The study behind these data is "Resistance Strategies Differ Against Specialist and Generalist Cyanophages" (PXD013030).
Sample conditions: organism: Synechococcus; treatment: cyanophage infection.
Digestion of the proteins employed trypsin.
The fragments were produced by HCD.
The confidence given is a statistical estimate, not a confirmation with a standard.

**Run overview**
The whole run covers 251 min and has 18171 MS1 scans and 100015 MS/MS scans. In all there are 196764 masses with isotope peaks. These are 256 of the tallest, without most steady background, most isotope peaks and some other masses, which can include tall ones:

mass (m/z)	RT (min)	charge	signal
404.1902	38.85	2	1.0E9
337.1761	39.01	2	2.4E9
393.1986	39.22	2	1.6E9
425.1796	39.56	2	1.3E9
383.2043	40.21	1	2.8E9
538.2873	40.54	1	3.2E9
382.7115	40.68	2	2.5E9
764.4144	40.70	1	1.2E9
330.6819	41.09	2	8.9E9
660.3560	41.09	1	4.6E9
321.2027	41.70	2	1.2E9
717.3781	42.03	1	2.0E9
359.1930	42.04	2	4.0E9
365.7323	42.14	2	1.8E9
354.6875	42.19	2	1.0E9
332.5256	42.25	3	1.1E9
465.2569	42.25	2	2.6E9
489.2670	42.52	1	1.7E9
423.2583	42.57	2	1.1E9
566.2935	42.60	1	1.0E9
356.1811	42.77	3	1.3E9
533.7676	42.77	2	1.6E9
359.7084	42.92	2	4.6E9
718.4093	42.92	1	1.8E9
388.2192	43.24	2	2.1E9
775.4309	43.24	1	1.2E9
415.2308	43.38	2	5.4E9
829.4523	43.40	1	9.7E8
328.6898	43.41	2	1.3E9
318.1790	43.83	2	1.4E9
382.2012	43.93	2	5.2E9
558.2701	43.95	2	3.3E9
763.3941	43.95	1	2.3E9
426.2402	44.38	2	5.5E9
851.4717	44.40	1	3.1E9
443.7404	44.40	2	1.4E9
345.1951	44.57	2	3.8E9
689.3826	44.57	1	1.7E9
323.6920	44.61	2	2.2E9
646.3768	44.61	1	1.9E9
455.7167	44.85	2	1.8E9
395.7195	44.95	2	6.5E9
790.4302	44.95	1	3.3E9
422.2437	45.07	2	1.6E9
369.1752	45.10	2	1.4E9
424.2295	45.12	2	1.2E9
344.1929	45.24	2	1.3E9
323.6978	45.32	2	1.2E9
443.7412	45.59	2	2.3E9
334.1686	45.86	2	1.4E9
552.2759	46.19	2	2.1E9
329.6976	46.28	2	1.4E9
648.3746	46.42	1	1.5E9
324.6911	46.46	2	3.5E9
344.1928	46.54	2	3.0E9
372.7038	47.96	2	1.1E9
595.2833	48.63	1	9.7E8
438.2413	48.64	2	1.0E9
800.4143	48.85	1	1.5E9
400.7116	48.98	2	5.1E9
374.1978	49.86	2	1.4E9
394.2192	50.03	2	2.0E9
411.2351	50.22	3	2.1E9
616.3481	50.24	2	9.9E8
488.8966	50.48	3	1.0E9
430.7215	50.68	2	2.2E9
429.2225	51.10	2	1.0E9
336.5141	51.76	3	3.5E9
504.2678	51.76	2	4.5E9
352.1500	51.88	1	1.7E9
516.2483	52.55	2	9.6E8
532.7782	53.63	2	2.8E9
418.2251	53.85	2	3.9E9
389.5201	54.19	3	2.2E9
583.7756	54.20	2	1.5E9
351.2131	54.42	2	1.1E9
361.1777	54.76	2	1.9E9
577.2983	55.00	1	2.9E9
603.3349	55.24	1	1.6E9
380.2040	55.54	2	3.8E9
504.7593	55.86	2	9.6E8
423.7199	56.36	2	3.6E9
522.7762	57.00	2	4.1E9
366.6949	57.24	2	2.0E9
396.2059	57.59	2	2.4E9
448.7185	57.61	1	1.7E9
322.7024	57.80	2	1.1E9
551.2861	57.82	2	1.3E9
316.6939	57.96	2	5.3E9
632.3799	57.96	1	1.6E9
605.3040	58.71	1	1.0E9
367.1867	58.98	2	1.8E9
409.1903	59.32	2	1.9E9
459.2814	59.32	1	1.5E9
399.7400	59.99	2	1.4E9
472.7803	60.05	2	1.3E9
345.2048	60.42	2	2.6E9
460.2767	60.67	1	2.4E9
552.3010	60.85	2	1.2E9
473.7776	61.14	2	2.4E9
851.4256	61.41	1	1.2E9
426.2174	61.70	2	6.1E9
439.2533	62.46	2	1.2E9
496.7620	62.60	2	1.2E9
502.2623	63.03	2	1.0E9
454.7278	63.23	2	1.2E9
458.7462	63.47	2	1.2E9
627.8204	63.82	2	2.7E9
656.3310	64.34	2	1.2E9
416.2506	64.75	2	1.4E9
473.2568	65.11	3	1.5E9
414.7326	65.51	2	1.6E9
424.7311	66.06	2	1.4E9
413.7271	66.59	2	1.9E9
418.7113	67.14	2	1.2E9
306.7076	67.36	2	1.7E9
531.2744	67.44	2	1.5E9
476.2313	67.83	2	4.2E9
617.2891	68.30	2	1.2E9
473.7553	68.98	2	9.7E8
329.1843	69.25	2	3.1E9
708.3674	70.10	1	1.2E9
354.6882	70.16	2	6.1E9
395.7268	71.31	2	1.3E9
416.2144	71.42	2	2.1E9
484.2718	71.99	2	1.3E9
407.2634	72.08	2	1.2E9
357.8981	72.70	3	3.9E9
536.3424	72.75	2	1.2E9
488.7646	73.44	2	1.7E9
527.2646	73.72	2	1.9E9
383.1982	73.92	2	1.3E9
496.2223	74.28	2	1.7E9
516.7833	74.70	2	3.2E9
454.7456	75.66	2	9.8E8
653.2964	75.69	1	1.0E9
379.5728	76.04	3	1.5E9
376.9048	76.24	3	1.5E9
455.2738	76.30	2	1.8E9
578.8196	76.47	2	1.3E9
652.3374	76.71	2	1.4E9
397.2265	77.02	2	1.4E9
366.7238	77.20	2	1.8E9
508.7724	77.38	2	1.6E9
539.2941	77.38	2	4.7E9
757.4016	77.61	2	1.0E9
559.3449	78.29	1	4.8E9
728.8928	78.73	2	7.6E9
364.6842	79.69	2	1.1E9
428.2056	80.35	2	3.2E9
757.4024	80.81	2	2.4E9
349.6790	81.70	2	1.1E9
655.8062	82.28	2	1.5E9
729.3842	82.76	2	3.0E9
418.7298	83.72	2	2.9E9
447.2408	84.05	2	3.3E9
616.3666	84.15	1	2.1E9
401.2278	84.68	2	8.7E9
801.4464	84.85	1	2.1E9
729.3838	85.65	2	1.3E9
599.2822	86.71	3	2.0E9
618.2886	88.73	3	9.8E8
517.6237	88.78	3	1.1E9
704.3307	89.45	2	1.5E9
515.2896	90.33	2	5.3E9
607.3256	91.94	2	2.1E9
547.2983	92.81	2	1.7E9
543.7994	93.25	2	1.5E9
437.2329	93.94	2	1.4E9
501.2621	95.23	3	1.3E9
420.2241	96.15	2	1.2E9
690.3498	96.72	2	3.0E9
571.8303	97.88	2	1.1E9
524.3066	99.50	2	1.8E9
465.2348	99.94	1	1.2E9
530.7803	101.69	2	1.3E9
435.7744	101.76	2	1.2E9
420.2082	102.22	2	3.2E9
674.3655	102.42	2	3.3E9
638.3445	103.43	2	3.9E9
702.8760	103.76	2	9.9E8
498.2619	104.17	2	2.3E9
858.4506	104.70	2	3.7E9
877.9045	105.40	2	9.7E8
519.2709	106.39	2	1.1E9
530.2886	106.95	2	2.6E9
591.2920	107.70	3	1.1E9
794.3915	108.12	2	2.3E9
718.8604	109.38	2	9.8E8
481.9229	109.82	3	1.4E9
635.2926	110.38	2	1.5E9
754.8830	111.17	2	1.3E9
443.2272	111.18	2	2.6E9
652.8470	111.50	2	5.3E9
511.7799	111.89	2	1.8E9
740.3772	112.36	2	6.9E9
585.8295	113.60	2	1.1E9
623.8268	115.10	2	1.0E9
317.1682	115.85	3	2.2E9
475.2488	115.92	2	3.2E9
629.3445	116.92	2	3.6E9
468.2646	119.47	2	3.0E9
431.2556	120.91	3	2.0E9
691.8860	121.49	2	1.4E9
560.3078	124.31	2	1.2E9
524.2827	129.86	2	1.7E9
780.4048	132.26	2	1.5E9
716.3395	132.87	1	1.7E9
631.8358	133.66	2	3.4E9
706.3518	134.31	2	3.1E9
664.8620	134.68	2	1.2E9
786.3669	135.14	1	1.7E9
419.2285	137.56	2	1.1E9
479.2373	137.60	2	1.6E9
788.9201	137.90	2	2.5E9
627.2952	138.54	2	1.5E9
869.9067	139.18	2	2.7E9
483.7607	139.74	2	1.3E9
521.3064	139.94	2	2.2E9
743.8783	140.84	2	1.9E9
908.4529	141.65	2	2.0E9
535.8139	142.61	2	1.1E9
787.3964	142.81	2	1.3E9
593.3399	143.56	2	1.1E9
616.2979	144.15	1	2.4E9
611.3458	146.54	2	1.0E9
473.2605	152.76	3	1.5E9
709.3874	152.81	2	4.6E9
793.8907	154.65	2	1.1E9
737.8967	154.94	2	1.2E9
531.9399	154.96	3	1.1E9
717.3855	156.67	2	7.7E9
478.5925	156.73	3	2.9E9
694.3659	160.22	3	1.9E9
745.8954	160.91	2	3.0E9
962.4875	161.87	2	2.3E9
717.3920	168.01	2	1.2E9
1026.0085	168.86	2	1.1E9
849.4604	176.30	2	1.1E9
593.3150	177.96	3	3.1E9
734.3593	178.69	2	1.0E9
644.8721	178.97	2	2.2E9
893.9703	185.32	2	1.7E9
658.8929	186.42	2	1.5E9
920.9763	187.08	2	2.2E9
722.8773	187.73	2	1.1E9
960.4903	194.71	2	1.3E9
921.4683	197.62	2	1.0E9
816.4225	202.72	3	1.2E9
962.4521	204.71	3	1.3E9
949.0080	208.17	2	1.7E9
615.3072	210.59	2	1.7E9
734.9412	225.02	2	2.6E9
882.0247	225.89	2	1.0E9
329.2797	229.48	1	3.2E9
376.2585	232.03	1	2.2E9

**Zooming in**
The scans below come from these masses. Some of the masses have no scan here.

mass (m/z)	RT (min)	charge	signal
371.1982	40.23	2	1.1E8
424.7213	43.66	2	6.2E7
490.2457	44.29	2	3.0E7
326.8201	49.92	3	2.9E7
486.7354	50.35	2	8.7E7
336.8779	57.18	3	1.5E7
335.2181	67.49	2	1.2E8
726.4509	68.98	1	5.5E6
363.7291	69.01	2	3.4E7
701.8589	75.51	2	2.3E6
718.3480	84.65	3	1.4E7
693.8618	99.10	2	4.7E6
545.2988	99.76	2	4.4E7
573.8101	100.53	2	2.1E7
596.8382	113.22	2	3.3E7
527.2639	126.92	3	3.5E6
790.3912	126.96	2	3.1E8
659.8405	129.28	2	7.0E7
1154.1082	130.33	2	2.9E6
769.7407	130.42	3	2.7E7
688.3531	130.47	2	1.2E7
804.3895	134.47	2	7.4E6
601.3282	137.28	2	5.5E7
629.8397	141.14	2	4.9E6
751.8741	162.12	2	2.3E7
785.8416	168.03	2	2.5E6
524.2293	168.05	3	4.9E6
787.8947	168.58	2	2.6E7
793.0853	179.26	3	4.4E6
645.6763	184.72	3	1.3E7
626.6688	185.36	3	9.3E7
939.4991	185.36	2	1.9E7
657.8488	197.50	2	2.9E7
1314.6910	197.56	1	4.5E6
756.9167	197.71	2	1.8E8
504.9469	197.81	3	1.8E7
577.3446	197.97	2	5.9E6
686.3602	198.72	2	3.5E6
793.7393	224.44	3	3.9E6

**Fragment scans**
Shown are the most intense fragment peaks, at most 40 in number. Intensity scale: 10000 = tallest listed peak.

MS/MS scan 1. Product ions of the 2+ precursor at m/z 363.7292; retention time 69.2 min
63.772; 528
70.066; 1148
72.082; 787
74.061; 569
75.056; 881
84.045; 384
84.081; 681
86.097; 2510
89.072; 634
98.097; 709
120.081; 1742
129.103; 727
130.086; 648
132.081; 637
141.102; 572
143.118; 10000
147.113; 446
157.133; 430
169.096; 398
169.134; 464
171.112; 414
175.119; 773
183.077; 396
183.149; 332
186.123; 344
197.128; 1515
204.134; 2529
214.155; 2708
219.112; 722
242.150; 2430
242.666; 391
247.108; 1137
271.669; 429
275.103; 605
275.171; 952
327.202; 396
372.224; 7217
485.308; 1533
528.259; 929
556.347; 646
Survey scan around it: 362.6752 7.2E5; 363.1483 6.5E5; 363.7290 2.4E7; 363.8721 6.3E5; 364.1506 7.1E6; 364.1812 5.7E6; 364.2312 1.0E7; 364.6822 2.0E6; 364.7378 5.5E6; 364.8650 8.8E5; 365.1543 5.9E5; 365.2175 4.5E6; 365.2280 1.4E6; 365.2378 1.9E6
Interpreted peaks: 147.113 is y1, 204.134 is y2, 275.171 is y3, 372.224 is y4, 485.308 is y5, 556.347 is y6, 171.112 is b1, 242.150 is b2, 129.103 is y1-H2O, 130.086 is y1-NH3, 186.123 is y2-H2O, 143.118 is a1, 214.155 is a2, 141.102 is internal PA-CO, 169.096 is internal PA, 70.066 is imm(P), 84.081 is imm(K-NH3), 86.097 is imm(L/I)
Rank 1: (cam)-LALPAGK
ID confidence: good

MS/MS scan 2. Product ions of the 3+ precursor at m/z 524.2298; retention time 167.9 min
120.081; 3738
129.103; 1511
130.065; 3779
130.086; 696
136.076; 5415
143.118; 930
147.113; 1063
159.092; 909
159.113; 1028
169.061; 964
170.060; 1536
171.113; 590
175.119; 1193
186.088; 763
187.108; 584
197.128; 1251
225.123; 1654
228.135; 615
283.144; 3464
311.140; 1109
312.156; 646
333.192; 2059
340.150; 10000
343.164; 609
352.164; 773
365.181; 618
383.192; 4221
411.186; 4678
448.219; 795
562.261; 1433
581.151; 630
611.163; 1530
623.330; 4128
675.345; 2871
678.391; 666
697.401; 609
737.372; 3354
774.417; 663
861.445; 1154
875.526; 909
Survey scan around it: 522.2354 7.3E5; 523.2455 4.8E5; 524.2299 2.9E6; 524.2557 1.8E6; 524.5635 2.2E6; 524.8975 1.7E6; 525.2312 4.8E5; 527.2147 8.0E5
Interpreted peaks: 147.113 is y1, 333.192 is y2, 448.219 is y3, 562.261 is y4, 675.345 is y5, 774.417 is y6, 861.445 is y7, 186.088 is b2, 611.163 is b6, 129.103 is y1-H2O, 130.086 is y1-NH3, 169.061 is b2-NH3, 159.092 is imm(W)
Rank 1: GQSGEVVSVLNDWK with an iron(III) ion in place of three protons (+52.911 Da); the site is not settled
ID confidence: good

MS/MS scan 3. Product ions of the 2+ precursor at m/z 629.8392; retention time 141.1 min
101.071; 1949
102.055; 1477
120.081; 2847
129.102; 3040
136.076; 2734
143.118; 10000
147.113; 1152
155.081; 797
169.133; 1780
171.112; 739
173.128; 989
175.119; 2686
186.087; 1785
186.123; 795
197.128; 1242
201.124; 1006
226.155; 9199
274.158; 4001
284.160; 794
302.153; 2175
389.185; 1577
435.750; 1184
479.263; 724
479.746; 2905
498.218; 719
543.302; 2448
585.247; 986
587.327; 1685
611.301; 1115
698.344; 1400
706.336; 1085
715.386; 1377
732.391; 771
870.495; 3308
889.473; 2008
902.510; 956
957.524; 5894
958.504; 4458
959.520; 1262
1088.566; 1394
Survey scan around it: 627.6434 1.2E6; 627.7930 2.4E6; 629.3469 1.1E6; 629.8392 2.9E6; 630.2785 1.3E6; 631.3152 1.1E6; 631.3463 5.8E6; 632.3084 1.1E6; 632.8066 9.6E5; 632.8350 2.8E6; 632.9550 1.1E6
Interpreted peaks: 147.113 is y1, 870.495 is y8, 435.750 is y8++, 957.524 is y9, 479.263 is y9++, 1088.566 is y10, 171.112 is b1, 302.153 is b2, 389.185 is b3, 129.102 is y1-H2O, 143.118 is a1, 274.158 is a2, 498.218 is internal PEAEA, 611.301 is internal PEAEAI, 102.055 is imm(E)
Rank 1: (cam)-LMSPEAEAILK
ID confidence: speculative

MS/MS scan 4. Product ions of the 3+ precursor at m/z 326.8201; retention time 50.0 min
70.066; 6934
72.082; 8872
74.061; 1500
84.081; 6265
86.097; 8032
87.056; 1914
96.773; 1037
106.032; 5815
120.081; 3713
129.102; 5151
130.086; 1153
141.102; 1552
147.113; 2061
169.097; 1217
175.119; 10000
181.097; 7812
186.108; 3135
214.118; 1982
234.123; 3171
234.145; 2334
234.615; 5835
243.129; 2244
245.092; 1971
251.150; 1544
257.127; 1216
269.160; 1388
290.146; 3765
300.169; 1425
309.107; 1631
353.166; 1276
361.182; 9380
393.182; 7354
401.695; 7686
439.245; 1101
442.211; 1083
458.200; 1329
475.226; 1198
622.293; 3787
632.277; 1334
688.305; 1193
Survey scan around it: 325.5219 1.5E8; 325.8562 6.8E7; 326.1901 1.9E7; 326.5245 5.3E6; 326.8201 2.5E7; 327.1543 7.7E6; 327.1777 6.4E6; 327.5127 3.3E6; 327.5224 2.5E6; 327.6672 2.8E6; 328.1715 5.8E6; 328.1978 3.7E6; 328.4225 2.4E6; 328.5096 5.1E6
Interpreted peaks: -
Rank 1: unknown

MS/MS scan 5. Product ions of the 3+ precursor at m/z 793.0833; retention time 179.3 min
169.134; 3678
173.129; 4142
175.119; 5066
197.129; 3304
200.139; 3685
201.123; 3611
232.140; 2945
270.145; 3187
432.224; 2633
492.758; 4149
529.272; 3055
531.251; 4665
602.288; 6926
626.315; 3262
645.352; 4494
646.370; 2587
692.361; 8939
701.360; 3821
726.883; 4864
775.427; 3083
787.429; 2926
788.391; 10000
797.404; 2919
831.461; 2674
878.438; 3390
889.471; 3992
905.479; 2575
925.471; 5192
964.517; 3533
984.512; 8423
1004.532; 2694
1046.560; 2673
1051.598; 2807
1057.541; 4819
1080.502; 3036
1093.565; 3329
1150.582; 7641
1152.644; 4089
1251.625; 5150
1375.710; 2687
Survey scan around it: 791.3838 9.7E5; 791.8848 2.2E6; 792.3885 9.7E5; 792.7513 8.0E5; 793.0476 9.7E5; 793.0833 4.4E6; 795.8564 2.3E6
Interpreted peaks: 175.119 is y1, 1057.541 is y10, 529.272 is y10++, 692.361 is y13++, 1093.565 is b10, 201.123 is a2
Rank 1: N(deam)LPPETDILVLNPNTSGANQIR
ID confidence: speculative
Other possibilities: NLPPETDILVLN(deam)PNTSGANQIR, speculative

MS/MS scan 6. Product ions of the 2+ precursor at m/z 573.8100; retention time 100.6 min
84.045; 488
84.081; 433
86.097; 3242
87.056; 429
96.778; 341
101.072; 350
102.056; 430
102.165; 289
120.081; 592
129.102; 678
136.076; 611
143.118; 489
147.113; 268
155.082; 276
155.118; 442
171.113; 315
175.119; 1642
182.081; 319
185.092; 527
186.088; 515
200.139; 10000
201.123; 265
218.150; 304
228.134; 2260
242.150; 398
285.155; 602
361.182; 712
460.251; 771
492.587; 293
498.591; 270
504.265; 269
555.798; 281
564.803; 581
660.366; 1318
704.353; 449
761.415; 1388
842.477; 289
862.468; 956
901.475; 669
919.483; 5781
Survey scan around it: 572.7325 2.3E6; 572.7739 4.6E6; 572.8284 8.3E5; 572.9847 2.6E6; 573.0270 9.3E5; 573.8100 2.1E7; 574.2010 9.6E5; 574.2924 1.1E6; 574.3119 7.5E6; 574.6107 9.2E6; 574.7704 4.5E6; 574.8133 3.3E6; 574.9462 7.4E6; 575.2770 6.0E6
Interpreted peaks: 175.119 is y1, 361.182 is y3, 460.251 is y4, 660.366 is y6, 761.415 is y7, 862.468 is y8, 919.483 is y9, 228.134 is b2, 285.155 is b3, 901.475 is y9-H2O, 87.056 is a1, 200.139 is a2, 564.803 is precursor-H2O++, 143.118 is internal LG-CO, 171.113 is internal LG, 201.123 is internal SL, 86.097 is imm(L/I)
Rank 1: (cam)-GLGTTSLVADR
ID confidence: tentative

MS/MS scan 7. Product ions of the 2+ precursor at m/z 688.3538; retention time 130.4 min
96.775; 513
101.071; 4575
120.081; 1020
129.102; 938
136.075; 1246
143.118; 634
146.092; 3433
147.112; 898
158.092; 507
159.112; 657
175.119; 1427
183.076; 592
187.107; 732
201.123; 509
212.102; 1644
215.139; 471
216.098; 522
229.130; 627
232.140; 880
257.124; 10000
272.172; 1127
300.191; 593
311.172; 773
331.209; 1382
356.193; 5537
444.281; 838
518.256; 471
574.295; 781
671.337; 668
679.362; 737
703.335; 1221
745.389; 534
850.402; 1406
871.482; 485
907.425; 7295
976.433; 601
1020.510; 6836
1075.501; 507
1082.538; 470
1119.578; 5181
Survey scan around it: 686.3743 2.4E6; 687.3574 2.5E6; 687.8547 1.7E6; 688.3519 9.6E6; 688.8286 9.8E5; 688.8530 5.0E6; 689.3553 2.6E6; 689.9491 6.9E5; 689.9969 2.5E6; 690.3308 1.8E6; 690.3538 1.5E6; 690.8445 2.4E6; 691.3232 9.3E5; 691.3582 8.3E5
Interpreted peaks: 175.119 is y1, 232.140 is y2, 331.209 is y3, 574.295 is y5, 703.335 is y6, 850.402 is y7, 907.425 is y8, 1020.510 is y9, 1119.578 is y10, 257.124 is b2, 356.193 is b3, 158.092 is y1-NH3, 101.071 is a1, 229.130 is a2, 120.081 is imm(F)
Rank 1: (cam)-AQVLGFEQDVGR
ID confidence: fair

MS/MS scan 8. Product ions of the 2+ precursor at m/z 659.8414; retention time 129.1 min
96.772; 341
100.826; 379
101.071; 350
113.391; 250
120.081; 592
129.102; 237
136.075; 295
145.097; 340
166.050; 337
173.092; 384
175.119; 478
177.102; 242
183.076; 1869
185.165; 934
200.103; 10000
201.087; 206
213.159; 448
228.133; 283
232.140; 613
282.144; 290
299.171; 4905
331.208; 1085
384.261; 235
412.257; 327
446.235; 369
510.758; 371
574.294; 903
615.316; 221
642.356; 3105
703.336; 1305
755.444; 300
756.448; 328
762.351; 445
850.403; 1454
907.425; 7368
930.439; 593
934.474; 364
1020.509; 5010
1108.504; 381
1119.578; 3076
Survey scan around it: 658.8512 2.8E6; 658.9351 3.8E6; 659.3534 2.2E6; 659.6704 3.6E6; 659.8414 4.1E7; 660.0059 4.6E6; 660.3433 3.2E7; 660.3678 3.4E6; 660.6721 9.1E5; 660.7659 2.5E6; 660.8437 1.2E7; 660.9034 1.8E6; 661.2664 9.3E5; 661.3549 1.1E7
Interpreted peaks: 175.119 is y1, 232.140 is y2, 331.208 is y3, 446.235 is y4, 574.294 is y5, 703.336 is y6, 850.403 is y7, 907.425 is y8, 1020.509 is y9, 510.758 is y9++, 1119.578 is y10, 200.103 is b2, 299.171 is b3, 412.257 is b4, 615.316 is y11-H2O++, 183.076 is b2-NH3, 282.144 is b3-NH3, 384.261 is a4, 185.165 is internal VL-CO, 213.159 is internal VL, 228.133 is internal QV, 101.071 is imm(Q), 120.081 is imm(F)
Rank 1: AQVLGFEQDVGR
ID confidence: firm

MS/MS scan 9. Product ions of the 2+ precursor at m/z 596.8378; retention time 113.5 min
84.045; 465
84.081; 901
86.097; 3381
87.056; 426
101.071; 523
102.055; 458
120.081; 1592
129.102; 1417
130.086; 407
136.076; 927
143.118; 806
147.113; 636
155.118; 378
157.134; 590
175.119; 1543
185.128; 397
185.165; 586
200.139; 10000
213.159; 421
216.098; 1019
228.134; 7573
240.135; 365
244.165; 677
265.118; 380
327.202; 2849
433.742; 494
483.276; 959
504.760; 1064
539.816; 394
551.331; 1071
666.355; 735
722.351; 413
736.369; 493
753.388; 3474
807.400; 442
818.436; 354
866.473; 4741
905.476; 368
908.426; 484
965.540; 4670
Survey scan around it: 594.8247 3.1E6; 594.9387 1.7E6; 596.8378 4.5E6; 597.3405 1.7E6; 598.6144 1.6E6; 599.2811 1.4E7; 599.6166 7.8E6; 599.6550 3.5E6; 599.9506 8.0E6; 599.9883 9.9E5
Interpreted peaks: 175.119 is y1, 551.331 is y4, 666.355 is y5, 753.388 is y6, 866.473 is y7, 433.742 is y7++, 965.540 is y8, 483.276 is y8++, 539.816 is y9++, 228.134 is b2, 327.202 is b3, 736.369 is y6-NH3, 87.056 is a1, 200.139 is a2, 185.165 is internal LV-CO, 213.159 is internal LV, 84.081 is imm(K-NH3), 86.097 is imm(L/I), 120.081 is imm(F)
Rank 1: (cam)-GLVLSDTFKR
ID confidence: fair

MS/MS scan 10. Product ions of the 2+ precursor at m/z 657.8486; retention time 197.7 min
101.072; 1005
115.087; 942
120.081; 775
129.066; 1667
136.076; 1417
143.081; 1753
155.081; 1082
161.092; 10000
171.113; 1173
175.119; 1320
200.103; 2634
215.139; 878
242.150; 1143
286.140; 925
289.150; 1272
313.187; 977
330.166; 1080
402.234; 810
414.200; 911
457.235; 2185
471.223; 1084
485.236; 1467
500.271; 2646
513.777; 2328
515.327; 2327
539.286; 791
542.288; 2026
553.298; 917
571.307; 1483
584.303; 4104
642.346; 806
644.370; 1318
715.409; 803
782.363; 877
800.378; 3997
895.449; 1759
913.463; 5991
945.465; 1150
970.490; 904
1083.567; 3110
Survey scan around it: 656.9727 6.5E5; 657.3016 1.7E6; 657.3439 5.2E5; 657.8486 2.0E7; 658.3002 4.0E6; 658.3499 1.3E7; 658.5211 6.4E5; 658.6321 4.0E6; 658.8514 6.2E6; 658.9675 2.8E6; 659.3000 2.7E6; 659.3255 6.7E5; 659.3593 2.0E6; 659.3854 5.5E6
Interpreted peaks: 161.092 is y2, 289.150 is y4, 402.234 is y5, 171.113 is b2, 286.140 is b3, 414.200 is b4, 485.236 is b5, 584.303 is b6, 800.378 is b8, 913.463 is b9, 1083.567 is b11, 143.081 is y2-H2O, 782.363 is b8-H2O, 895.449 is b9-H2O, 129.066 is internal GA, 200.103 is internal QA, 242.150 is internal LGA, 313.187 is internal LGAA, 330.166 is internal SEL, 101.072 is imm(Q)
Rank 1: LGDQAVSELLGAAA
ID confidence: firm

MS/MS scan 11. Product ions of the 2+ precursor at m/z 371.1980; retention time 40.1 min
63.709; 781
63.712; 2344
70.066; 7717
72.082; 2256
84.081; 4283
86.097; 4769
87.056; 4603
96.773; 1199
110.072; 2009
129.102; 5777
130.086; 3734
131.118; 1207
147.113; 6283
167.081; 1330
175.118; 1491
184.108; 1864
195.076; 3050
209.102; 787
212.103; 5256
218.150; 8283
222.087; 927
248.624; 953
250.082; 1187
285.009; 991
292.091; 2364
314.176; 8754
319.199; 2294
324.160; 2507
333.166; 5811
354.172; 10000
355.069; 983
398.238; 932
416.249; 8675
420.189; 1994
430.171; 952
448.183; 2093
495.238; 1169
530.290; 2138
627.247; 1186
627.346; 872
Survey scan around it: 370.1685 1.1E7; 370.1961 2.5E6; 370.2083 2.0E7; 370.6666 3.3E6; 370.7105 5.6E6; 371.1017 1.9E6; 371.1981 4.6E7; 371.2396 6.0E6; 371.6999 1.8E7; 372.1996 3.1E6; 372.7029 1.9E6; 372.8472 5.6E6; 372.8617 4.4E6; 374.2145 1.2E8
Interpreted peaks: 147.113 is y1, 218.150 is y2, 319.199 is y3, 416.249 is y4, 530.290 is y5, 627.346 is y6, 314.176 is y6++, 212.103 is b2, 129.102 is y1-H2O, 130.086 is y1-NH3, 398.238 is y4-H2O, 195.076 is b2-NH3, 87.056 is a1, 184.108 is a2, 70.066 is imm(P), 84.081 is imm(K-NH3)
Rank 1: NPNPTAK
ID confidence: firm

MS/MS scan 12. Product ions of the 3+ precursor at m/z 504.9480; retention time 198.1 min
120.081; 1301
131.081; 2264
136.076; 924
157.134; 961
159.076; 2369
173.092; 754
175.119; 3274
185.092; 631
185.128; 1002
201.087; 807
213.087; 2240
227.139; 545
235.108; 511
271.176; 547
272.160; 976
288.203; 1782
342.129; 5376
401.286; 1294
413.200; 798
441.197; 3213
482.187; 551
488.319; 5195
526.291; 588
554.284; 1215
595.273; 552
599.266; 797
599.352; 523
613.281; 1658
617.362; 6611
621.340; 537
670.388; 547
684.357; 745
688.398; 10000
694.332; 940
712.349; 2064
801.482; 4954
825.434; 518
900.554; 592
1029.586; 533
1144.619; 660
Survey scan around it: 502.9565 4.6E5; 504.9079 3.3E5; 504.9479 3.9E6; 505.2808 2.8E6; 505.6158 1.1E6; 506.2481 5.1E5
Interpreted peaks: 175.119 is y1, 288.203 is y2, 401.286 is y3, 488.319 is y4, 617.362 is y5, 688.398 is y6, 801.482 is y7, 900.554 is y8, 1029.586 is y9, 1144.619 is y10, 621.340 is y11++, 159.076 is b2, 272.160 is b3, 613.281 is b6, 712.349 is b7, 825.434 is b8, 271.176 is y2-NH3, 599.352 is y5-H2O, 670.388 is y6-H2O, 595.273 is b6-H2O, 131.081 is a2, 684.357 is a7, 157.134 is internal AL-CO, 173.092 is internal AE-CO, 185.092 is internal PD-CO, 185.128 is internal AL, 201.087 is internal AE, 213.087 is internal PD, 342.129 is internal PDE, 441.197 is internal PDEV, 554.284 is internal PDEVL
Rank 1: SALPDEVLAESLIR
ID confidence: firm

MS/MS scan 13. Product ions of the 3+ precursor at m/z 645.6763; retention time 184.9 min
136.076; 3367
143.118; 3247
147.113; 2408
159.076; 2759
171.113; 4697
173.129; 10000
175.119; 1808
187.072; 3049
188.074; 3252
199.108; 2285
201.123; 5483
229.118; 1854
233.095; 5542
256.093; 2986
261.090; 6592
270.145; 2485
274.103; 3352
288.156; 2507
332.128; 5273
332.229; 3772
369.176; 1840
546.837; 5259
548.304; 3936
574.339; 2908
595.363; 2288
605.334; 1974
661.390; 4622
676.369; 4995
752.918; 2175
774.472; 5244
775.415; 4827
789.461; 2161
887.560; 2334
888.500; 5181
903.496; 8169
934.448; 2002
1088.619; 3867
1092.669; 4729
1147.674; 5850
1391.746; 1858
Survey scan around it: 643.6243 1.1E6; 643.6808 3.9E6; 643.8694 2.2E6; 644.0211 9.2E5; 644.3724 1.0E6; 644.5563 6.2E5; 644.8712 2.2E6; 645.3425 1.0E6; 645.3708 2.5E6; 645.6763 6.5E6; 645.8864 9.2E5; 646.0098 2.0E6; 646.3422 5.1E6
Interpreted peaks: 147.113 is y1, 332.229 is y2, 548.304 is y4, 661.390 is y5, 774.472 is y6, 887.560 is y7, 1147.674 is y9, 574.339 is y9++, 1391.746 is y11, 752.918 is y12++, 261.090 is b2, 332.128 is b3, 233.095 is a2, 136.076 is imm(Y)
Rank 1: MEAVLDEPYILLTDK(cam)K
ID confidence: good

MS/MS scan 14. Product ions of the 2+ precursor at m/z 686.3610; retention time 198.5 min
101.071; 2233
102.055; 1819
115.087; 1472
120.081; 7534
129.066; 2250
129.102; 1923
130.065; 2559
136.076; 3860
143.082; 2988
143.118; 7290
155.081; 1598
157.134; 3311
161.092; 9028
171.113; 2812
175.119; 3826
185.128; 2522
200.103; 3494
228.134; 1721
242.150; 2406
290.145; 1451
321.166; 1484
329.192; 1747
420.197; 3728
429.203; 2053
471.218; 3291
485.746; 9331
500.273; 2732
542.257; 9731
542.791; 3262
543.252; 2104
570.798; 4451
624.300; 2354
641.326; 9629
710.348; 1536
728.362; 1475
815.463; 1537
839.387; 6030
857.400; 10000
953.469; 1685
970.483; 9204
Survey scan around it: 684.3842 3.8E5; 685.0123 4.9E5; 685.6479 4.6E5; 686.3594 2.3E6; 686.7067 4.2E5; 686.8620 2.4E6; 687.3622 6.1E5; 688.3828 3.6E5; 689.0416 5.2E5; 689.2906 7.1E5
Compared with scan 10, the neutral mass is about 57.02 Da heavier. Shared peaks include scan 10's y2. Moved by the same mass: scan 10's b2 to 228.134, b4 to 471.218, b5 to 542.257, b6 to 641.326, b8 to 857.400.
Interpreted peaks: 161.092 is y2, 171.113 is b1, 228.134 is b2, 471.218 is b4, 542.257 is b5, 641.326 is b6, 728.362 is b7, 857.400 is b8, 970.483 is b9, 143.082 is y2-H2O, 624.300 is b6-NH3, 710.348 is b7-H2O, 839.387 is b8-H2O, 143.118 is a1, 129.066 is internal GA, 200.103 is internal QA, 242.150 is internal LGA, 101.071 is imm(Q), 102.055 is imm(E)
Rank 1: (cam)-LGDQAVSELLGAAA
ID confidence: tentative
Other possibilities: LGD(cam)QAVSELLGAAA, speculative
These differ only in where the modification sits.

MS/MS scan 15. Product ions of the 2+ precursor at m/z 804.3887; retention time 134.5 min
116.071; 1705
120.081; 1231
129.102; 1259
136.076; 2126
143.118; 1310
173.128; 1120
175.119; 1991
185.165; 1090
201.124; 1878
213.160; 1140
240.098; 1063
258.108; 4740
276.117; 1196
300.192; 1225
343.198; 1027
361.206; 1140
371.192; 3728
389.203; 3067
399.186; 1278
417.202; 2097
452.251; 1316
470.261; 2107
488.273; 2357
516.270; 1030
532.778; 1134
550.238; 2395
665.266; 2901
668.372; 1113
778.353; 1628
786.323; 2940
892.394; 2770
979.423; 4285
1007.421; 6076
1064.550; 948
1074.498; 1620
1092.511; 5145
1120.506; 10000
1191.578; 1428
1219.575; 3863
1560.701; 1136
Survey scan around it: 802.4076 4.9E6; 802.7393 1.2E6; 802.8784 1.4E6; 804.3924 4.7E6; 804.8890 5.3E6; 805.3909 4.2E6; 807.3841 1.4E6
Interpreted peaks: 175.119 is y1, 550.238 is y4, 665.266 is y5, 778.353 is y6, 892.394 is y7, 1007.421 is y8, 1120.506 is y9, 1219.575 is y10, 276.117 is b3, 389.203 is b4, 488.273 is b5, 258.108 is b3-H2O, 371.192 is b4-H2O, 470.261 is b5-H2O, 361.206 is a4, 173.128 is internal SL-CO, 185.165 is internal LV-CO, 201.124 is internal SL, 213.160 is internal LV, 300.192 is internal SLV
Rank 1: TSSLVIS(fo)NLDNTC(cam)R
ID confidence: good

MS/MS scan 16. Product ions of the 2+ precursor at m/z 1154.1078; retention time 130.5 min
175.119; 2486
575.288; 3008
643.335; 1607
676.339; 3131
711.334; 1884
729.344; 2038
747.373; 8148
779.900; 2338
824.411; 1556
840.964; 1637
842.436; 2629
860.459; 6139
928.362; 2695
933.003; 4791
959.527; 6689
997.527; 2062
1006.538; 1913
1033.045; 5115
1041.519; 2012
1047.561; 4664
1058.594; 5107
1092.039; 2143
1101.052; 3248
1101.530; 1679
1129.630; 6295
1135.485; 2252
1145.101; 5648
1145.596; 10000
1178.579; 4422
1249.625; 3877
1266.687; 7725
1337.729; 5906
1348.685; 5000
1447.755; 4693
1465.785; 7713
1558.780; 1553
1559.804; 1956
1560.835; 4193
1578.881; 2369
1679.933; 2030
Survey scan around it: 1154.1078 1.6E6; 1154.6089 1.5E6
Interpreted peaks: 175.119 is y1, 575.288 is y6, 676.339 is y7, 747.373 is y8, 860.459 is y9, 959.527 is y10, 1058.594 is y11, 1129.630 is y12, 1266.687 is y13, 1337.729 is y14, 1465.785 is y15, 1578.881 is y16, 1679.933 is y17, 933.003 is y19++, 997.527 is y20++, 1033.045 is y21++, 729.344 is b7, 1041.519 is b10, 1178.579 is b11, 1249.625 is b12, 1348.685 is b13, 1447.755 is b14, 1560.835 is b15, 711.334 is b7-H2O, 824.411 is b8-H2O, 1145.101 is precursor-H2O++, 1145.596 is precursor-NH3++
Rank 1: IEAEGQTIQAHAVVIATGASANR
ID confidence: firm

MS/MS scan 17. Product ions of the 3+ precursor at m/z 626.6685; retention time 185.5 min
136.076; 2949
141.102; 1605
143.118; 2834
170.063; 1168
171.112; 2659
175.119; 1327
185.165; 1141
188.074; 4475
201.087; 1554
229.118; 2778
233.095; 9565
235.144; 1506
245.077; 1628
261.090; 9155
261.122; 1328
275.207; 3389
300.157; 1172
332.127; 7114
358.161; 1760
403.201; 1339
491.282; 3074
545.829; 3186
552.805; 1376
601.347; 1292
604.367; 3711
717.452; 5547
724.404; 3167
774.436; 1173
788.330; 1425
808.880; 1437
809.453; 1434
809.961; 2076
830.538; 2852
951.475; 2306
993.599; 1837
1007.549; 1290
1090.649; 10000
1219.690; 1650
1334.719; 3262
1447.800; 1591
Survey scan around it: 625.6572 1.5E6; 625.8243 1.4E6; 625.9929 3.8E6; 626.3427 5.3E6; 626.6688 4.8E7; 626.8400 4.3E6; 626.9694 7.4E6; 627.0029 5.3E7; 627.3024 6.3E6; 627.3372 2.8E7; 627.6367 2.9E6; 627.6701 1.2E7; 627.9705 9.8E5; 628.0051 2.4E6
Against scan 13, the neutral mass is about 57.02 Da lighter. Shared peaks include scan 13's b2 and b3. Shifted by that mass: scan 13's y2 to 275.207, y4 to 491.282, y5 to 604.367, y6 to 717.452, y7 to 830.538.
Interpreted peaks: 275.207 is y2, 491.282 is y4, 604.367 is y5, 717.452 is y6, 830.538 is y7, 993.599 is y8, 1090.649 is y9, 545.829 is y9++, 1219.690 is y10, 1334.719 is y11, 1447.800 is y12, 724.404 is y12++, 809.453 is y14++, 261.090 is b2, 332.127 is b3, 601.347 is y10-H2O++, 233.095 is a2, 143.118 is internal AV-CO, 171.112 is internal AV, 201.087 is internal EA, 229.118 is internal LD, 245.077 is internal DE, 261.122 is internal PY, 300.157 is internal EAV, 358.161 is internal LDE, 136.076 is imm(Y), 809.961 is y14++ iso1
Rank 1: MEAVLDEPYILLTDKK
ID confidence: firm

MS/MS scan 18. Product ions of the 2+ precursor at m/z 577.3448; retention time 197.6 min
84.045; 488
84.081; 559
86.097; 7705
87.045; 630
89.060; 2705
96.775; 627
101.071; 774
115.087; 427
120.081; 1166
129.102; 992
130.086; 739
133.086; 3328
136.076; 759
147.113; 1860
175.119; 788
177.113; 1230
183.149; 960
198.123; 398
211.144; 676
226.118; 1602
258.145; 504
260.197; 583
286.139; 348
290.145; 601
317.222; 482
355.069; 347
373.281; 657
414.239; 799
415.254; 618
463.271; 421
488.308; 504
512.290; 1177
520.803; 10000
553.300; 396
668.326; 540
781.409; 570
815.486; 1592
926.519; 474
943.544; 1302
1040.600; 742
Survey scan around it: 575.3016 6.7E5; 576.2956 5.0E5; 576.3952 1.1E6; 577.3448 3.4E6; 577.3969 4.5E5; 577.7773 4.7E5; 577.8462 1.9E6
Interpreted peaks: 147.113 is y1, 260.197 is y2, 373.281 is y3, 488.308 is y4, 815.486 is y7, 943.544 is y8, 1040.600 is y9, 520.803 is y9++, 211.144 is b2, 781.409 is b7, 129.102 is y1-H2O, 130.086 is y1-NH3, 926.519 is y8-NH3, 463.271 is y8-H2O++, 512.290 is y9-NH3++, 183.149 is a2, 198.123 is internal PQ-CO, 226.118 is internal PQ, 553.300 is internal PQS(fo)LV, 668.326 is internal PQS(fo)LVD, 84.045 is imm(Q-NH3), 84.081 is imm(K-NH3), 86.097 is imm(L/I), 101.071 is imm(Q)
Rank 1: IPQS(fo)LVDLLK
ID confidence: good

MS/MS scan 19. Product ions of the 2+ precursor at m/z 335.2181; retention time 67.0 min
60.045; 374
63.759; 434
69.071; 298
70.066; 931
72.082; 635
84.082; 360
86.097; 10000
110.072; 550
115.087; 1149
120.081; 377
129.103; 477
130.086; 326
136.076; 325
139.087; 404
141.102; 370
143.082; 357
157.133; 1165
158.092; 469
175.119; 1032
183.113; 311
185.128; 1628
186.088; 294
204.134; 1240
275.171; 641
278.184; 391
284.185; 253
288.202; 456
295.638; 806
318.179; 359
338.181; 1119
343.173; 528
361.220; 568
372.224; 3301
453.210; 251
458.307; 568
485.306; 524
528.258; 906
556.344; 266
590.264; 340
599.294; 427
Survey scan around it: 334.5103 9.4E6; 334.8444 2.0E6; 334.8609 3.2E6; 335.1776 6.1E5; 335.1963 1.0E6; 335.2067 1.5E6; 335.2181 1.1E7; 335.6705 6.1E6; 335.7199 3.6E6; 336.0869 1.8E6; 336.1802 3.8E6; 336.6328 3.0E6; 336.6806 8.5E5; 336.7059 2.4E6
Compared with scan 1, this peptide measures about 57.02 Da lighter. Shared peaks include scan 1's y2, y3, y4, y5 and y6. Moved by the same mass: scan 1's b2 to 185.128.
Interpreted peaks: 204.134 is y2, 275.171 is y3, 372.224 is y4, 485.306 is y5, 556.344 is y6, 185.128 is b2, 129.103 is y1-H2O, 130.086 is y1-NH3, 157.133 is a2, 70.066 is imm(P), 84.082 is imm(K-NH3), 86.097 is imm(L/I)
Rank 1: LALPAGK
ID confidence: good

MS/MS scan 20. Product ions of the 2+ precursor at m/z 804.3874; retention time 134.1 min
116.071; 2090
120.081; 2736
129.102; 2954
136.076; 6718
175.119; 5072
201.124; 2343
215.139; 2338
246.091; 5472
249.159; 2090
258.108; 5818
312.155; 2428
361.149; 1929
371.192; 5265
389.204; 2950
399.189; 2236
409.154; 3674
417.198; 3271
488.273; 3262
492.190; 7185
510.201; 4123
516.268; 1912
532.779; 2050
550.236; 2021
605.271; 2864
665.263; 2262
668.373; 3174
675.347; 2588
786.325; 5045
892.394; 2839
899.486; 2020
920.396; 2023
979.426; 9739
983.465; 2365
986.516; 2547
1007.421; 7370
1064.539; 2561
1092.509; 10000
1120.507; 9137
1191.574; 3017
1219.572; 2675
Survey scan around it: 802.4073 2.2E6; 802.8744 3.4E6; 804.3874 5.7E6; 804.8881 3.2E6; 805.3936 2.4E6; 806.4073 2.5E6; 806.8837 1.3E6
Same precursor as scan 15 and at about the same time. Shared peaks include scan 15's b5, y1, y4, y5, y7, y8, y9 and y10.
Interpreted peaks: 175.119 is y1, 550.236 is y4, 665.263 is y5, 892.394 is y7, 1007.421 is y8, 1120.507 is y9, 1219.572 is y10, 389.204 is b4, 488.273 is b5, 258.108 is b3-H2O, 371.192 is b4-H2O
Rank 1: TSSLVIS(fo)NLDNTC(cam)R
ID confidence: good

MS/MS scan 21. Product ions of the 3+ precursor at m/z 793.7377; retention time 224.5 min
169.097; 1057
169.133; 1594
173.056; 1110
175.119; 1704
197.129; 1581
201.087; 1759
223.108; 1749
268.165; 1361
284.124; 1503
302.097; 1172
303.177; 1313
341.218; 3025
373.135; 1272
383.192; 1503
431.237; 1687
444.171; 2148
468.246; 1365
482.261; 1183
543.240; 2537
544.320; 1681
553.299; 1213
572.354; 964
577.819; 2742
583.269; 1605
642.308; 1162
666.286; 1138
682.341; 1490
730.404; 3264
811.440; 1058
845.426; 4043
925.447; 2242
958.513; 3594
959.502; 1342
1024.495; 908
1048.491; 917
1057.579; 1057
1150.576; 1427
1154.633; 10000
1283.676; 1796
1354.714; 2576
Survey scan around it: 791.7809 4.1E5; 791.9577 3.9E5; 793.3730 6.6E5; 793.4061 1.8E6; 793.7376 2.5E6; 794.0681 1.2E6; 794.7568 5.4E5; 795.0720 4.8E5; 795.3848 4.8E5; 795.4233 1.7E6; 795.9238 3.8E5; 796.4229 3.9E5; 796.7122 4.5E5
Interpreted peaks: 175.119 is y1, 303.177 is y2, 431.237 is y3, 544.320 is y4, 730.404 is y5, 845.426 is y6, 958.513 is y7, 1057.579 is y8, 1154.633 is y9, 577.819 is y9++, 1283.676 is y10, 1354.714 is y11, 811.440 is y14++, 173.056 is b2, 302.097 is b3, 373.135 is b4, 444.171 is b5, 543.240 is b6, 642.308 is b7, 1024.495 is b11, 959.502 is y17-NH3++, 169.097 is internal PA, 169.133 is internal PV-CO, 197.129 is internal PV, 201.087 is internal EA, 268.165 is internal PAV, 284.124 is internal DPA, 341.218 is internal AAVV, 383.192 is internal VDPA, 468.246 is internal PAVAE
Rank 1: GDEAAVVDPAVAEPVIDWLQQR picked at isotope +1
ID confidence: firm

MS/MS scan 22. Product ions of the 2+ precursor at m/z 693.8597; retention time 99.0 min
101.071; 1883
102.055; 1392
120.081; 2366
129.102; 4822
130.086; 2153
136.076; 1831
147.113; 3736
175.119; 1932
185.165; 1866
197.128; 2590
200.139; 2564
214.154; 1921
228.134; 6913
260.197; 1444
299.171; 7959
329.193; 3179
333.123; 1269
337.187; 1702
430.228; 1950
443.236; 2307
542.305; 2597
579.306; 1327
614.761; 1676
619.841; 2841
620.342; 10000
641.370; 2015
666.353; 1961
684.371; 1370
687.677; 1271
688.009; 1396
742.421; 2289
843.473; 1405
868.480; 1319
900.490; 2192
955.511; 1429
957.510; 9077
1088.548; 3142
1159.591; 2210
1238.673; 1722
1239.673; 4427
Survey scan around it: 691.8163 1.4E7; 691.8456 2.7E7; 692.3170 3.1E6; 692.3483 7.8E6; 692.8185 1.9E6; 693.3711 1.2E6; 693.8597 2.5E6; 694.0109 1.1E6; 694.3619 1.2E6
Interpreted peaks: 175.119 is y1, 329.193 is y3, 443.236 is y4, 542.305 is y5, 641.370 is y6, 742.421 is y7, 843.473 is y8, 900.490 is y9, 957.510 is y10, 1088.548 is y11, 1159.591 is y12, 228.134 is b2, 299.171 is b3, 200.139 is a2
Rank 1: LNAMGGTTVVNPGR
ID confidence: firm

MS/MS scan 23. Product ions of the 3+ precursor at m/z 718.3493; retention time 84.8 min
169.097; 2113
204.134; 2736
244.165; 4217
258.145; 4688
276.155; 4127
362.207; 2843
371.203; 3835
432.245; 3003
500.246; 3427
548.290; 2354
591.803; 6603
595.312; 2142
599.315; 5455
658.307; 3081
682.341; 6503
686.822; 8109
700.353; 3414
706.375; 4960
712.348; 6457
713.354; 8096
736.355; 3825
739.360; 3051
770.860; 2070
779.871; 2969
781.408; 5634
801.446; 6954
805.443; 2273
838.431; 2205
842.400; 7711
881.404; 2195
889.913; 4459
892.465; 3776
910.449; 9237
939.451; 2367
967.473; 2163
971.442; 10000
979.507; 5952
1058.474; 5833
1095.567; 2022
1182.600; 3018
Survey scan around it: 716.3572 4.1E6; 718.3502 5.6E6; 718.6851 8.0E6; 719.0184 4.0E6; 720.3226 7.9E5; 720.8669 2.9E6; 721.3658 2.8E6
Interpreted peaks: 276.155 is y2, 432.245 is y4, 595.312 is y5, 682.341 is y6, 781.408 is y7, 910.449 is y8, 1095.567 is y9, 548.290 is y9++, 1182.600 is y10, 591.803 is y10++, 371.203 is b3, 500.246 is b4, 599.315 is b5, 713.354 is b6, 842.400 is b7, 971.442 is b8, 1058.474 is b9, 686.822 is b11++, 736.355 is b12++, 779.871 is b13++, 889.913 is b15++, 939.451 is b16++, 258.145 is y2-H2O, 770.860 is b13-H2O++, 881.404 is b15-NH3++, 712.348 is precursor-H2O+++
Rank 1: RVDEVNEESK(cam)EVSYGVEK
ID confidence: tentative
Other possibilities: RVDEVNEESKE(cam)VSYGVEK, speculative
These differ only in where the modification sits.

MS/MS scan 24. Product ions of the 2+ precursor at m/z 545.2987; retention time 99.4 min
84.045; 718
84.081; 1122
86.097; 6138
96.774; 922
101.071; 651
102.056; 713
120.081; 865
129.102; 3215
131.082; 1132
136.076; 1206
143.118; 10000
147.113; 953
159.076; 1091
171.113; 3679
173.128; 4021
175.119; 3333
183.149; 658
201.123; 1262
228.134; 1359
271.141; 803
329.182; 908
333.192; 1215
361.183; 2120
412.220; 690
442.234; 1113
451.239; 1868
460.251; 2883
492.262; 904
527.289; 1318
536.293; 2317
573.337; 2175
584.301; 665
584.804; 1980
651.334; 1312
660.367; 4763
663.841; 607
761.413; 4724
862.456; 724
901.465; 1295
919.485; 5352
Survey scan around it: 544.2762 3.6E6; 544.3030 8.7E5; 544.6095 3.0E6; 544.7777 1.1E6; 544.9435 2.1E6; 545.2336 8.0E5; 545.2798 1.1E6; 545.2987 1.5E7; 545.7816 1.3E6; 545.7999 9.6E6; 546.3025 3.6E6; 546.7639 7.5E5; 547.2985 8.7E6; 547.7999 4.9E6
Interpreted peaks: 175.119 is y1, 361.183 is y3, 460.251 is y4, 573.337 is y5, 660.367 is y6, 761.413 is y7, 862.456 is y8, 919.485 is y9, 171.113 is b2, 228.134 is b3, 329.182 is b4, 901.465 is y9-H2O, 451.239 is y9-H2O++, 412.220 is b5-H2O, 143.118 is a2, 536.293 is precursor-H2O++, 131.082 is internal GT-CO, 159.076 is internal GT, 173.128 is internal SL-CO, 201.123 is internal SL, 86.097 is imm(L/I)
Rank 1: GLGTTSLVADR
ID confidence: firm

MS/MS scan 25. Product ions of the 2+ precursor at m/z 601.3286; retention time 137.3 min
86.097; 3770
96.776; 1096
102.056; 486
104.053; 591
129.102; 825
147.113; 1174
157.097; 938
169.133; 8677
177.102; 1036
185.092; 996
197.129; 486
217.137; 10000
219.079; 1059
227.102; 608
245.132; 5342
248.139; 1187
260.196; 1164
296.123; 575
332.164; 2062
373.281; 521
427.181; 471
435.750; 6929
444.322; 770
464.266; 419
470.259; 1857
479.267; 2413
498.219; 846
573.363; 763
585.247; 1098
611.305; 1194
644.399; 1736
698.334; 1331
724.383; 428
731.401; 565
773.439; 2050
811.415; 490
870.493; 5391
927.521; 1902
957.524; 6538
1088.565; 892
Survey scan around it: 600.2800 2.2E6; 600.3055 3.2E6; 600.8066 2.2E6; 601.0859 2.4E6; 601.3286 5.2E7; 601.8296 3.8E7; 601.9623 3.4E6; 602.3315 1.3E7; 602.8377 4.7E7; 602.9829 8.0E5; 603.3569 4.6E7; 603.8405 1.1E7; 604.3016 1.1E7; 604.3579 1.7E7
Interpreted peaks: 147.113 is y1, 260.196 is y2, 373.281 is y3, 444.322 is y4, 573.363 is y5, 644.399 is y6, 773.439 is y7, 870.493 is y8, 435.750 is y8++, 957.524 is y9, 479.267 is y9++, 1088.565 is y10, 245.132 is b2, 332.164 is b3, 129.102 is y1-H2O, 470.259 is y9-H2O++, 217.137 is a2, 157.097 is internal SP-CO, 185.092 is internal SP, 219.079 is internal MS, 227.102 is internal PE, 427.181 is internal PEAE, 498.219 is internal PEAEA, 611.305 is internal PEAEAI, 86.097 is imm(L/I), 102.056 is imm(E), 104.053 is imm(M)
Rank 1: LMSPEAEAILK
ID confidence: firm

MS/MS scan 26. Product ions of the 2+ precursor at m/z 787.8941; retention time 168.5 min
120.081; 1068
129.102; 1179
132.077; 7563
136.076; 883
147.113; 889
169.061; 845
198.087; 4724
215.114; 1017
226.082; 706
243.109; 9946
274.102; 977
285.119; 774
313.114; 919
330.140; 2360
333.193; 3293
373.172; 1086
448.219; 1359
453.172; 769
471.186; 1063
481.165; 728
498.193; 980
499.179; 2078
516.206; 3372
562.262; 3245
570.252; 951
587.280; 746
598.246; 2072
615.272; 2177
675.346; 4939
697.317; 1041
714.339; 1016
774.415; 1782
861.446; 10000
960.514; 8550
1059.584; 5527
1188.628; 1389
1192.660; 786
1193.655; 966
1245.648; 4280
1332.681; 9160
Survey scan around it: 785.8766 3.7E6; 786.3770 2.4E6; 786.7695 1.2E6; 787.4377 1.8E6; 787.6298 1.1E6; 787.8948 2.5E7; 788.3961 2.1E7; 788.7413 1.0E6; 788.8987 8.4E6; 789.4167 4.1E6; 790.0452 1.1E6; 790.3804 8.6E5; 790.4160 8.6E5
Interpreted peaks: -
Rank 1: unassigned

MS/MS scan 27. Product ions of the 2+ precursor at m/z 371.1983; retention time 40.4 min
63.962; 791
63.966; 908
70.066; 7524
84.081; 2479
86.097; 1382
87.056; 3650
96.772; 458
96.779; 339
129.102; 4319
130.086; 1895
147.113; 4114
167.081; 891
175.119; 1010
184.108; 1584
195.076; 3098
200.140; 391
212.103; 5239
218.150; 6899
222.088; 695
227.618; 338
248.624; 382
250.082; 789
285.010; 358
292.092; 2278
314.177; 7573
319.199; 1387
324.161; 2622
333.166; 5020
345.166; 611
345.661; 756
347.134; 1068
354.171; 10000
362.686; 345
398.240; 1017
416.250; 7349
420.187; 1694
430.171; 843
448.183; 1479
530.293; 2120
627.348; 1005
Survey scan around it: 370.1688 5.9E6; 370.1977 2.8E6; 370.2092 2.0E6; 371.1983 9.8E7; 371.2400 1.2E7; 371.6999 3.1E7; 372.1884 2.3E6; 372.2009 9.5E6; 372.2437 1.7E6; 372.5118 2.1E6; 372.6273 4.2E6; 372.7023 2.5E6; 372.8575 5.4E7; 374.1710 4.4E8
Same precursor as scan 11 and at about the same time. Shared peaks include scan 11's b2, y1, y2, y3, y4, y5, y6 and y6++.
Interpreted peaks: 147.113 is y1, 218.150 is y2, 319.199 is y3, 416.250 is y4, 530.293 is y5, 627.348 is y6, 314.177 is y6++, 212.103 is b2, 129.102 is y1-H2O, 130.086 is y1-NH3, 200.140 is y2-H2O, 398.240 is y4-H2O, 195.076 is b2-NH3, 87.056 is a1, 184.108 is a2, 362.686 is precursor-NH3++, 70.066 is imm(P), 84.081 is imm(K-NH3)
Rank 1: NPNPTAK
ID confidence: firm

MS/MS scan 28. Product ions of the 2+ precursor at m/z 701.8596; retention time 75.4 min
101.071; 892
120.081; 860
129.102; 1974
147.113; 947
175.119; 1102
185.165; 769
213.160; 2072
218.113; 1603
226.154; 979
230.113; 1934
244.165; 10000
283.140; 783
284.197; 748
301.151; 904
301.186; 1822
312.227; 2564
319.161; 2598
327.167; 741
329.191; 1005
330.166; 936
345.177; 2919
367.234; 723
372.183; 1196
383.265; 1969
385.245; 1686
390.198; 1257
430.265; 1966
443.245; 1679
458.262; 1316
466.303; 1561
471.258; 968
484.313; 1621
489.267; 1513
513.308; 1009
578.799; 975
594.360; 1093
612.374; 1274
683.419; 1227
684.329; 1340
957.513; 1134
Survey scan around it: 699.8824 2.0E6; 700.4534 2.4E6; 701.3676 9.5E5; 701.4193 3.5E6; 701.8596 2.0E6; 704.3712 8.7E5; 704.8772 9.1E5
Compared with scan 22, the neutral mass is about 16.00 Da heavier. Shared peaks include that scan's y1, y3, y4 and y10.
Interpreted peaks: 175.119 is y1, 329.191 is y3, 443.245 is y4, 957.513 is y10
Rank 1: LNAM(ox)GGTTVVNPGR
ID confidence: fair

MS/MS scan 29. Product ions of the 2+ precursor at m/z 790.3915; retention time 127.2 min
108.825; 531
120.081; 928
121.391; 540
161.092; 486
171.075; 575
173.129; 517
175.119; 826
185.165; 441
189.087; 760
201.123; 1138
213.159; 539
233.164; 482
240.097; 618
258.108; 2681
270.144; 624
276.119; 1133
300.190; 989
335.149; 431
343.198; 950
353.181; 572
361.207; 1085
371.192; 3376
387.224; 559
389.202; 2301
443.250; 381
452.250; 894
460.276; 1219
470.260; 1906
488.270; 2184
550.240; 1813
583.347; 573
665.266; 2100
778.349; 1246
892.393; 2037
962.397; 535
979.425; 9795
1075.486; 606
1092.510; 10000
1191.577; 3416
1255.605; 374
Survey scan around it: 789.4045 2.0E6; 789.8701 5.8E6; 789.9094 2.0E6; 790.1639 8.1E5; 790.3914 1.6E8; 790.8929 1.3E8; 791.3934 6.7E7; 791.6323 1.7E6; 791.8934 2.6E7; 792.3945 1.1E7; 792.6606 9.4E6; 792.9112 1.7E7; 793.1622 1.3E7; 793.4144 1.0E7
Against scan 20, the neutral mass is about 27.99 Da lighter. Shared peaks include that scan's b4, b5, y1, y4, y5 and y7. Shifted by that mass: scan 20's y8 to 979.425, y9 to 1092.510, y10 to 1191.577.
Interpreted peaks: 175.119 is y1, 335.149 is y2, 550.240 is y4, 665.266 is y5, 778.349 is y6, 892.393 is y7, 979.425 is y8, 1092.510 is y9, 1191.577 is y10, 189.087 is b2, 276.119 is b3, 389.202 is b4, 488.270 is b5, 962.397 is y8-NH3, 1075.486 is y9-NH3, 171.075 is b2-H2O, 258.108 is b3-H2O, 371.192 is b4-H2O, 470.260 is b5-H2O, 583.347 is b6-H2O, 161.092 is a2, 361.207 is a4, 460.276 is a5, 173.129 is internal SL-CO, 185.165 is internal LV-CO, 201.123 is internal SL, 213.159 is internal LV, 300.190 is internal SLV, 387.224 is internal SSLV
Rank 1: TSSLVISNLDNTC(cam)R
ID confidence: firm

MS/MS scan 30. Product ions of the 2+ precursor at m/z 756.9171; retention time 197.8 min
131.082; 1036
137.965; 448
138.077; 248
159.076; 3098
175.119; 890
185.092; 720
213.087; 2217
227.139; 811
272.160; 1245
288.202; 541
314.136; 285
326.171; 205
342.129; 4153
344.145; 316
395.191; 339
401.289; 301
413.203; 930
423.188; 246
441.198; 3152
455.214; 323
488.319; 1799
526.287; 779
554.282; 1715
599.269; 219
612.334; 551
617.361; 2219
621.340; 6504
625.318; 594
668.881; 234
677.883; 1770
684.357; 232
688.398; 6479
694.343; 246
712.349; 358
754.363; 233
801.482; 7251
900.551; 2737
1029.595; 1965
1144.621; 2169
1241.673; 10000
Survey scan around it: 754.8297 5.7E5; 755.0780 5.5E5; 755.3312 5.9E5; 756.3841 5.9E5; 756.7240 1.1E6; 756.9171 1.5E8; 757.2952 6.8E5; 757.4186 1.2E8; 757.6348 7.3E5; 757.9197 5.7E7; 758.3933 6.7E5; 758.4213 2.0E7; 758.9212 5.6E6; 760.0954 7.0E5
Same neutral mass as scan 12, in a different charge state and at about the same time. The peaks in common include scan 12's y4, y5, y6, y7, y8, y9, y10 and y11++.
Interpreted peaks: 175.119 is y1, 288.202 is y2, 401.289 is y3, 488.319 is y4, 617.361 is y5, 688.398 is y6, 801.482 is y7, 900.551 is y8, 1029.595 is y9, 1144.621 is y10, 1241.673 is y11, 621.340 is y11++, 677.883 is y12++, 159.076 is b2, 272.160 is b3, 712.349 is b7, 612.334 is y11-H2O++, 668.881 is y12-H2O++, 694.343 is b7-H2O, 131.082 is a2, 684.357 is a7, 185.092 is internal PD-CO, 213.087 is internal PD, 326.171 is internal LPD, 342.129 is internal PDE, 344.145 is internal DEV, 441.198 is internal PDEV, 455.214 is internal LPDE, 554.282 is internal PDEVL, 625.318 is internal PDEVLA
Rank 1: SALPDEVLAESLIR
ID confidence: firm

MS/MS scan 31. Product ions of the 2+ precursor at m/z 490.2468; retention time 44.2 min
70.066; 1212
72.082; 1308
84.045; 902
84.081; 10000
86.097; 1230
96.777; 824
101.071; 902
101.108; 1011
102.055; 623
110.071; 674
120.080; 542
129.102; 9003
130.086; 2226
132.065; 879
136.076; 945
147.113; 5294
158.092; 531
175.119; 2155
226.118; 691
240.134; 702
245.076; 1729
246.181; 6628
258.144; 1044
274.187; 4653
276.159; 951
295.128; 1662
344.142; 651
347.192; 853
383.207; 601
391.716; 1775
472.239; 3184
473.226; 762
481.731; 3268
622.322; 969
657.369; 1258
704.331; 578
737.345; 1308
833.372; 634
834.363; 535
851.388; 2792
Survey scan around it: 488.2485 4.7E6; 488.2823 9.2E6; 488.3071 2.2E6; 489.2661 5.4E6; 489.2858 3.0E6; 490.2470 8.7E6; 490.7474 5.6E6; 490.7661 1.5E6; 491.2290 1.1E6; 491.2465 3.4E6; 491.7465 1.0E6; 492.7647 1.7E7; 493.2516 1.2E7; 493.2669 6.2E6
Interpreted peaks: 147.113 is y1, 276.159 is y2, 347.192 is y3, 622.322 is y6, 737.345 is y7, 851.388 is y8, 704.331 is b7, 833.372 is b8, 129.102 is y1-H2O, 130.086 is y1-NH3, 258.144 is y2-H2O, 834.363 is y8-NH3, 226.118 is b2-NH3, 101.108 is a1, 481.731 is precursor-NH3++, 84.045 is imm(E-H2O), 84.081 is imm(K-NH3), 102.055 is imm(E), 120.080 is imm(F)
Rank 1: KNDAGFAEK
ID confidence: firm

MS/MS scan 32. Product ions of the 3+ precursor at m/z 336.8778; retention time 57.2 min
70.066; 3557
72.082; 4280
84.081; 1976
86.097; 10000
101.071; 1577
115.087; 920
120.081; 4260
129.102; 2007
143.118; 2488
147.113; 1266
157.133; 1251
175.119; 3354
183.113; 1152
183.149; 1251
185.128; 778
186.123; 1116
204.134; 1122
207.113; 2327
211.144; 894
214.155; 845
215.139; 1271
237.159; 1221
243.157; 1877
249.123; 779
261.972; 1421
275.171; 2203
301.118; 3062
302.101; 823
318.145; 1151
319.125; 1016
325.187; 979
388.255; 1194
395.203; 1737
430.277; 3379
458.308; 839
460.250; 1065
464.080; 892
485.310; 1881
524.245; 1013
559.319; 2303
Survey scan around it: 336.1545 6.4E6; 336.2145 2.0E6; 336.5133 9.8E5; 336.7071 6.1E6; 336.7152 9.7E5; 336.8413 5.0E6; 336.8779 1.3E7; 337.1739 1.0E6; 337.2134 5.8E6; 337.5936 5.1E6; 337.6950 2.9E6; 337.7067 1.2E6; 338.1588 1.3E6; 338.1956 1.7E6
Interpreted peaks: 147.113 is y1, 204.134 is y2, 275.171 is y3, 388.255 is y4, 485.310 is y5, 243.157 is y5++, 129.102 is y1-H2O, 186.123 is y2-H2O, 120.081 is b2-H2O++, 101.071 is a1, 157.133 is internal LA-CO, 183.149 is internal PL-CO, 185.128 is internal LA, 211.144 is internal PL, 70.066 is imm(P), 72.082 is imm(V), 84.081 is imm(K-NH3), 86.097 is imm(L/I)
Rank 1: (cam)-AKPAVPLAGK
ID confidence: tentative
Other possibilities: AK(cam)PAVPLAGK, speculative
These differ only in where the modification sits.

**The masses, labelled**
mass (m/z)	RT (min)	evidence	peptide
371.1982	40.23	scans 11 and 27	NPNPTAK
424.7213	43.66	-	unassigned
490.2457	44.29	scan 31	KNDAGFAEK
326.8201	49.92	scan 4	unassigned
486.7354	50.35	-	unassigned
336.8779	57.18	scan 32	(cam)-AKPAVPLAGK (uncertain)
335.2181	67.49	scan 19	LALPAGK
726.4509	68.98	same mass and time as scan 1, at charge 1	(cam)-LALPAGK
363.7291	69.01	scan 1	(cam)-LALPAGK
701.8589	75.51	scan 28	LNAM(ox)GGTTVVNPGR (uncertain)
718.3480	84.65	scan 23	RVDEVNEESK(cam)EVSYGVEK (only a guess)
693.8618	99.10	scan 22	LNAMGGTTVVNPGR
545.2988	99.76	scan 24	GLGTTSLVADR
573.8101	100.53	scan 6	(cam)-GLGTTSLVADR (uncertain)
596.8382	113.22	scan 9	(cam)-GLVLSDTFKR (uncertain)
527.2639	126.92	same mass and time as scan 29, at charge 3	TSSLVISNLDNTC(cam)R
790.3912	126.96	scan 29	TSSLVISNLDNTC(cam)R
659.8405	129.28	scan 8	AQVLGFEQDVGR
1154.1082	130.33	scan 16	IEAEGQTIQAHAVVIATGASANR
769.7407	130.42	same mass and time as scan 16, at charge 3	IEAEGQTIQAHAVVIATGASANR
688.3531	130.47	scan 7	(cam)-AQVLGFEQDVGR (uncertain)
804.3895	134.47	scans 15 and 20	TSSLVIS(fo)NLDNTC(cam)R
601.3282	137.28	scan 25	LMSPEAEAILK
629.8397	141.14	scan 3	(cam)-LMSPEAEAILK (only a guess)
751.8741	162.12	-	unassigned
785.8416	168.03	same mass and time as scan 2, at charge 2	GQSGEVVSVLNDWK with an iron(III) ion in place of three protons (+52.911 Da); the site is not settled
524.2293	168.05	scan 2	GQSGEVVSVLNDWK with an iron(III) ion in place of three protons (+52.911 Da) (unlocalised)
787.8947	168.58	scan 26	unassigned
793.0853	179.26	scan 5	N(deam)LPPETDILVLNPNTSGANQIR (only a guess)
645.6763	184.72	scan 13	MEAVLDEPYILLTDK(cam)K
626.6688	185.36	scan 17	MEAVLDEPYILLTDKK
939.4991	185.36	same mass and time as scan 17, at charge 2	MEAVLDEPYILLTDKK
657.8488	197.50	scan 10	LGDQAVSELLGAAA
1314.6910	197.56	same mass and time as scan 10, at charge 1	LGDQAVSELLGAAA
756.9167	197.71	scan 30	SALPDEVLAESLIR
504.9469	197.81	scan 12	SALPDEVLAESLIR
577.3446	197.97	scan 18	IPQS(fo)LVDLLK
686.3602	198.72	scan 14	(cam)-LGDQAVSELLGAAA (uncertain)
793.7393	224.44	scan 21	GDEAAVVDPAVAEPVIDWLQQR picked at isotope +1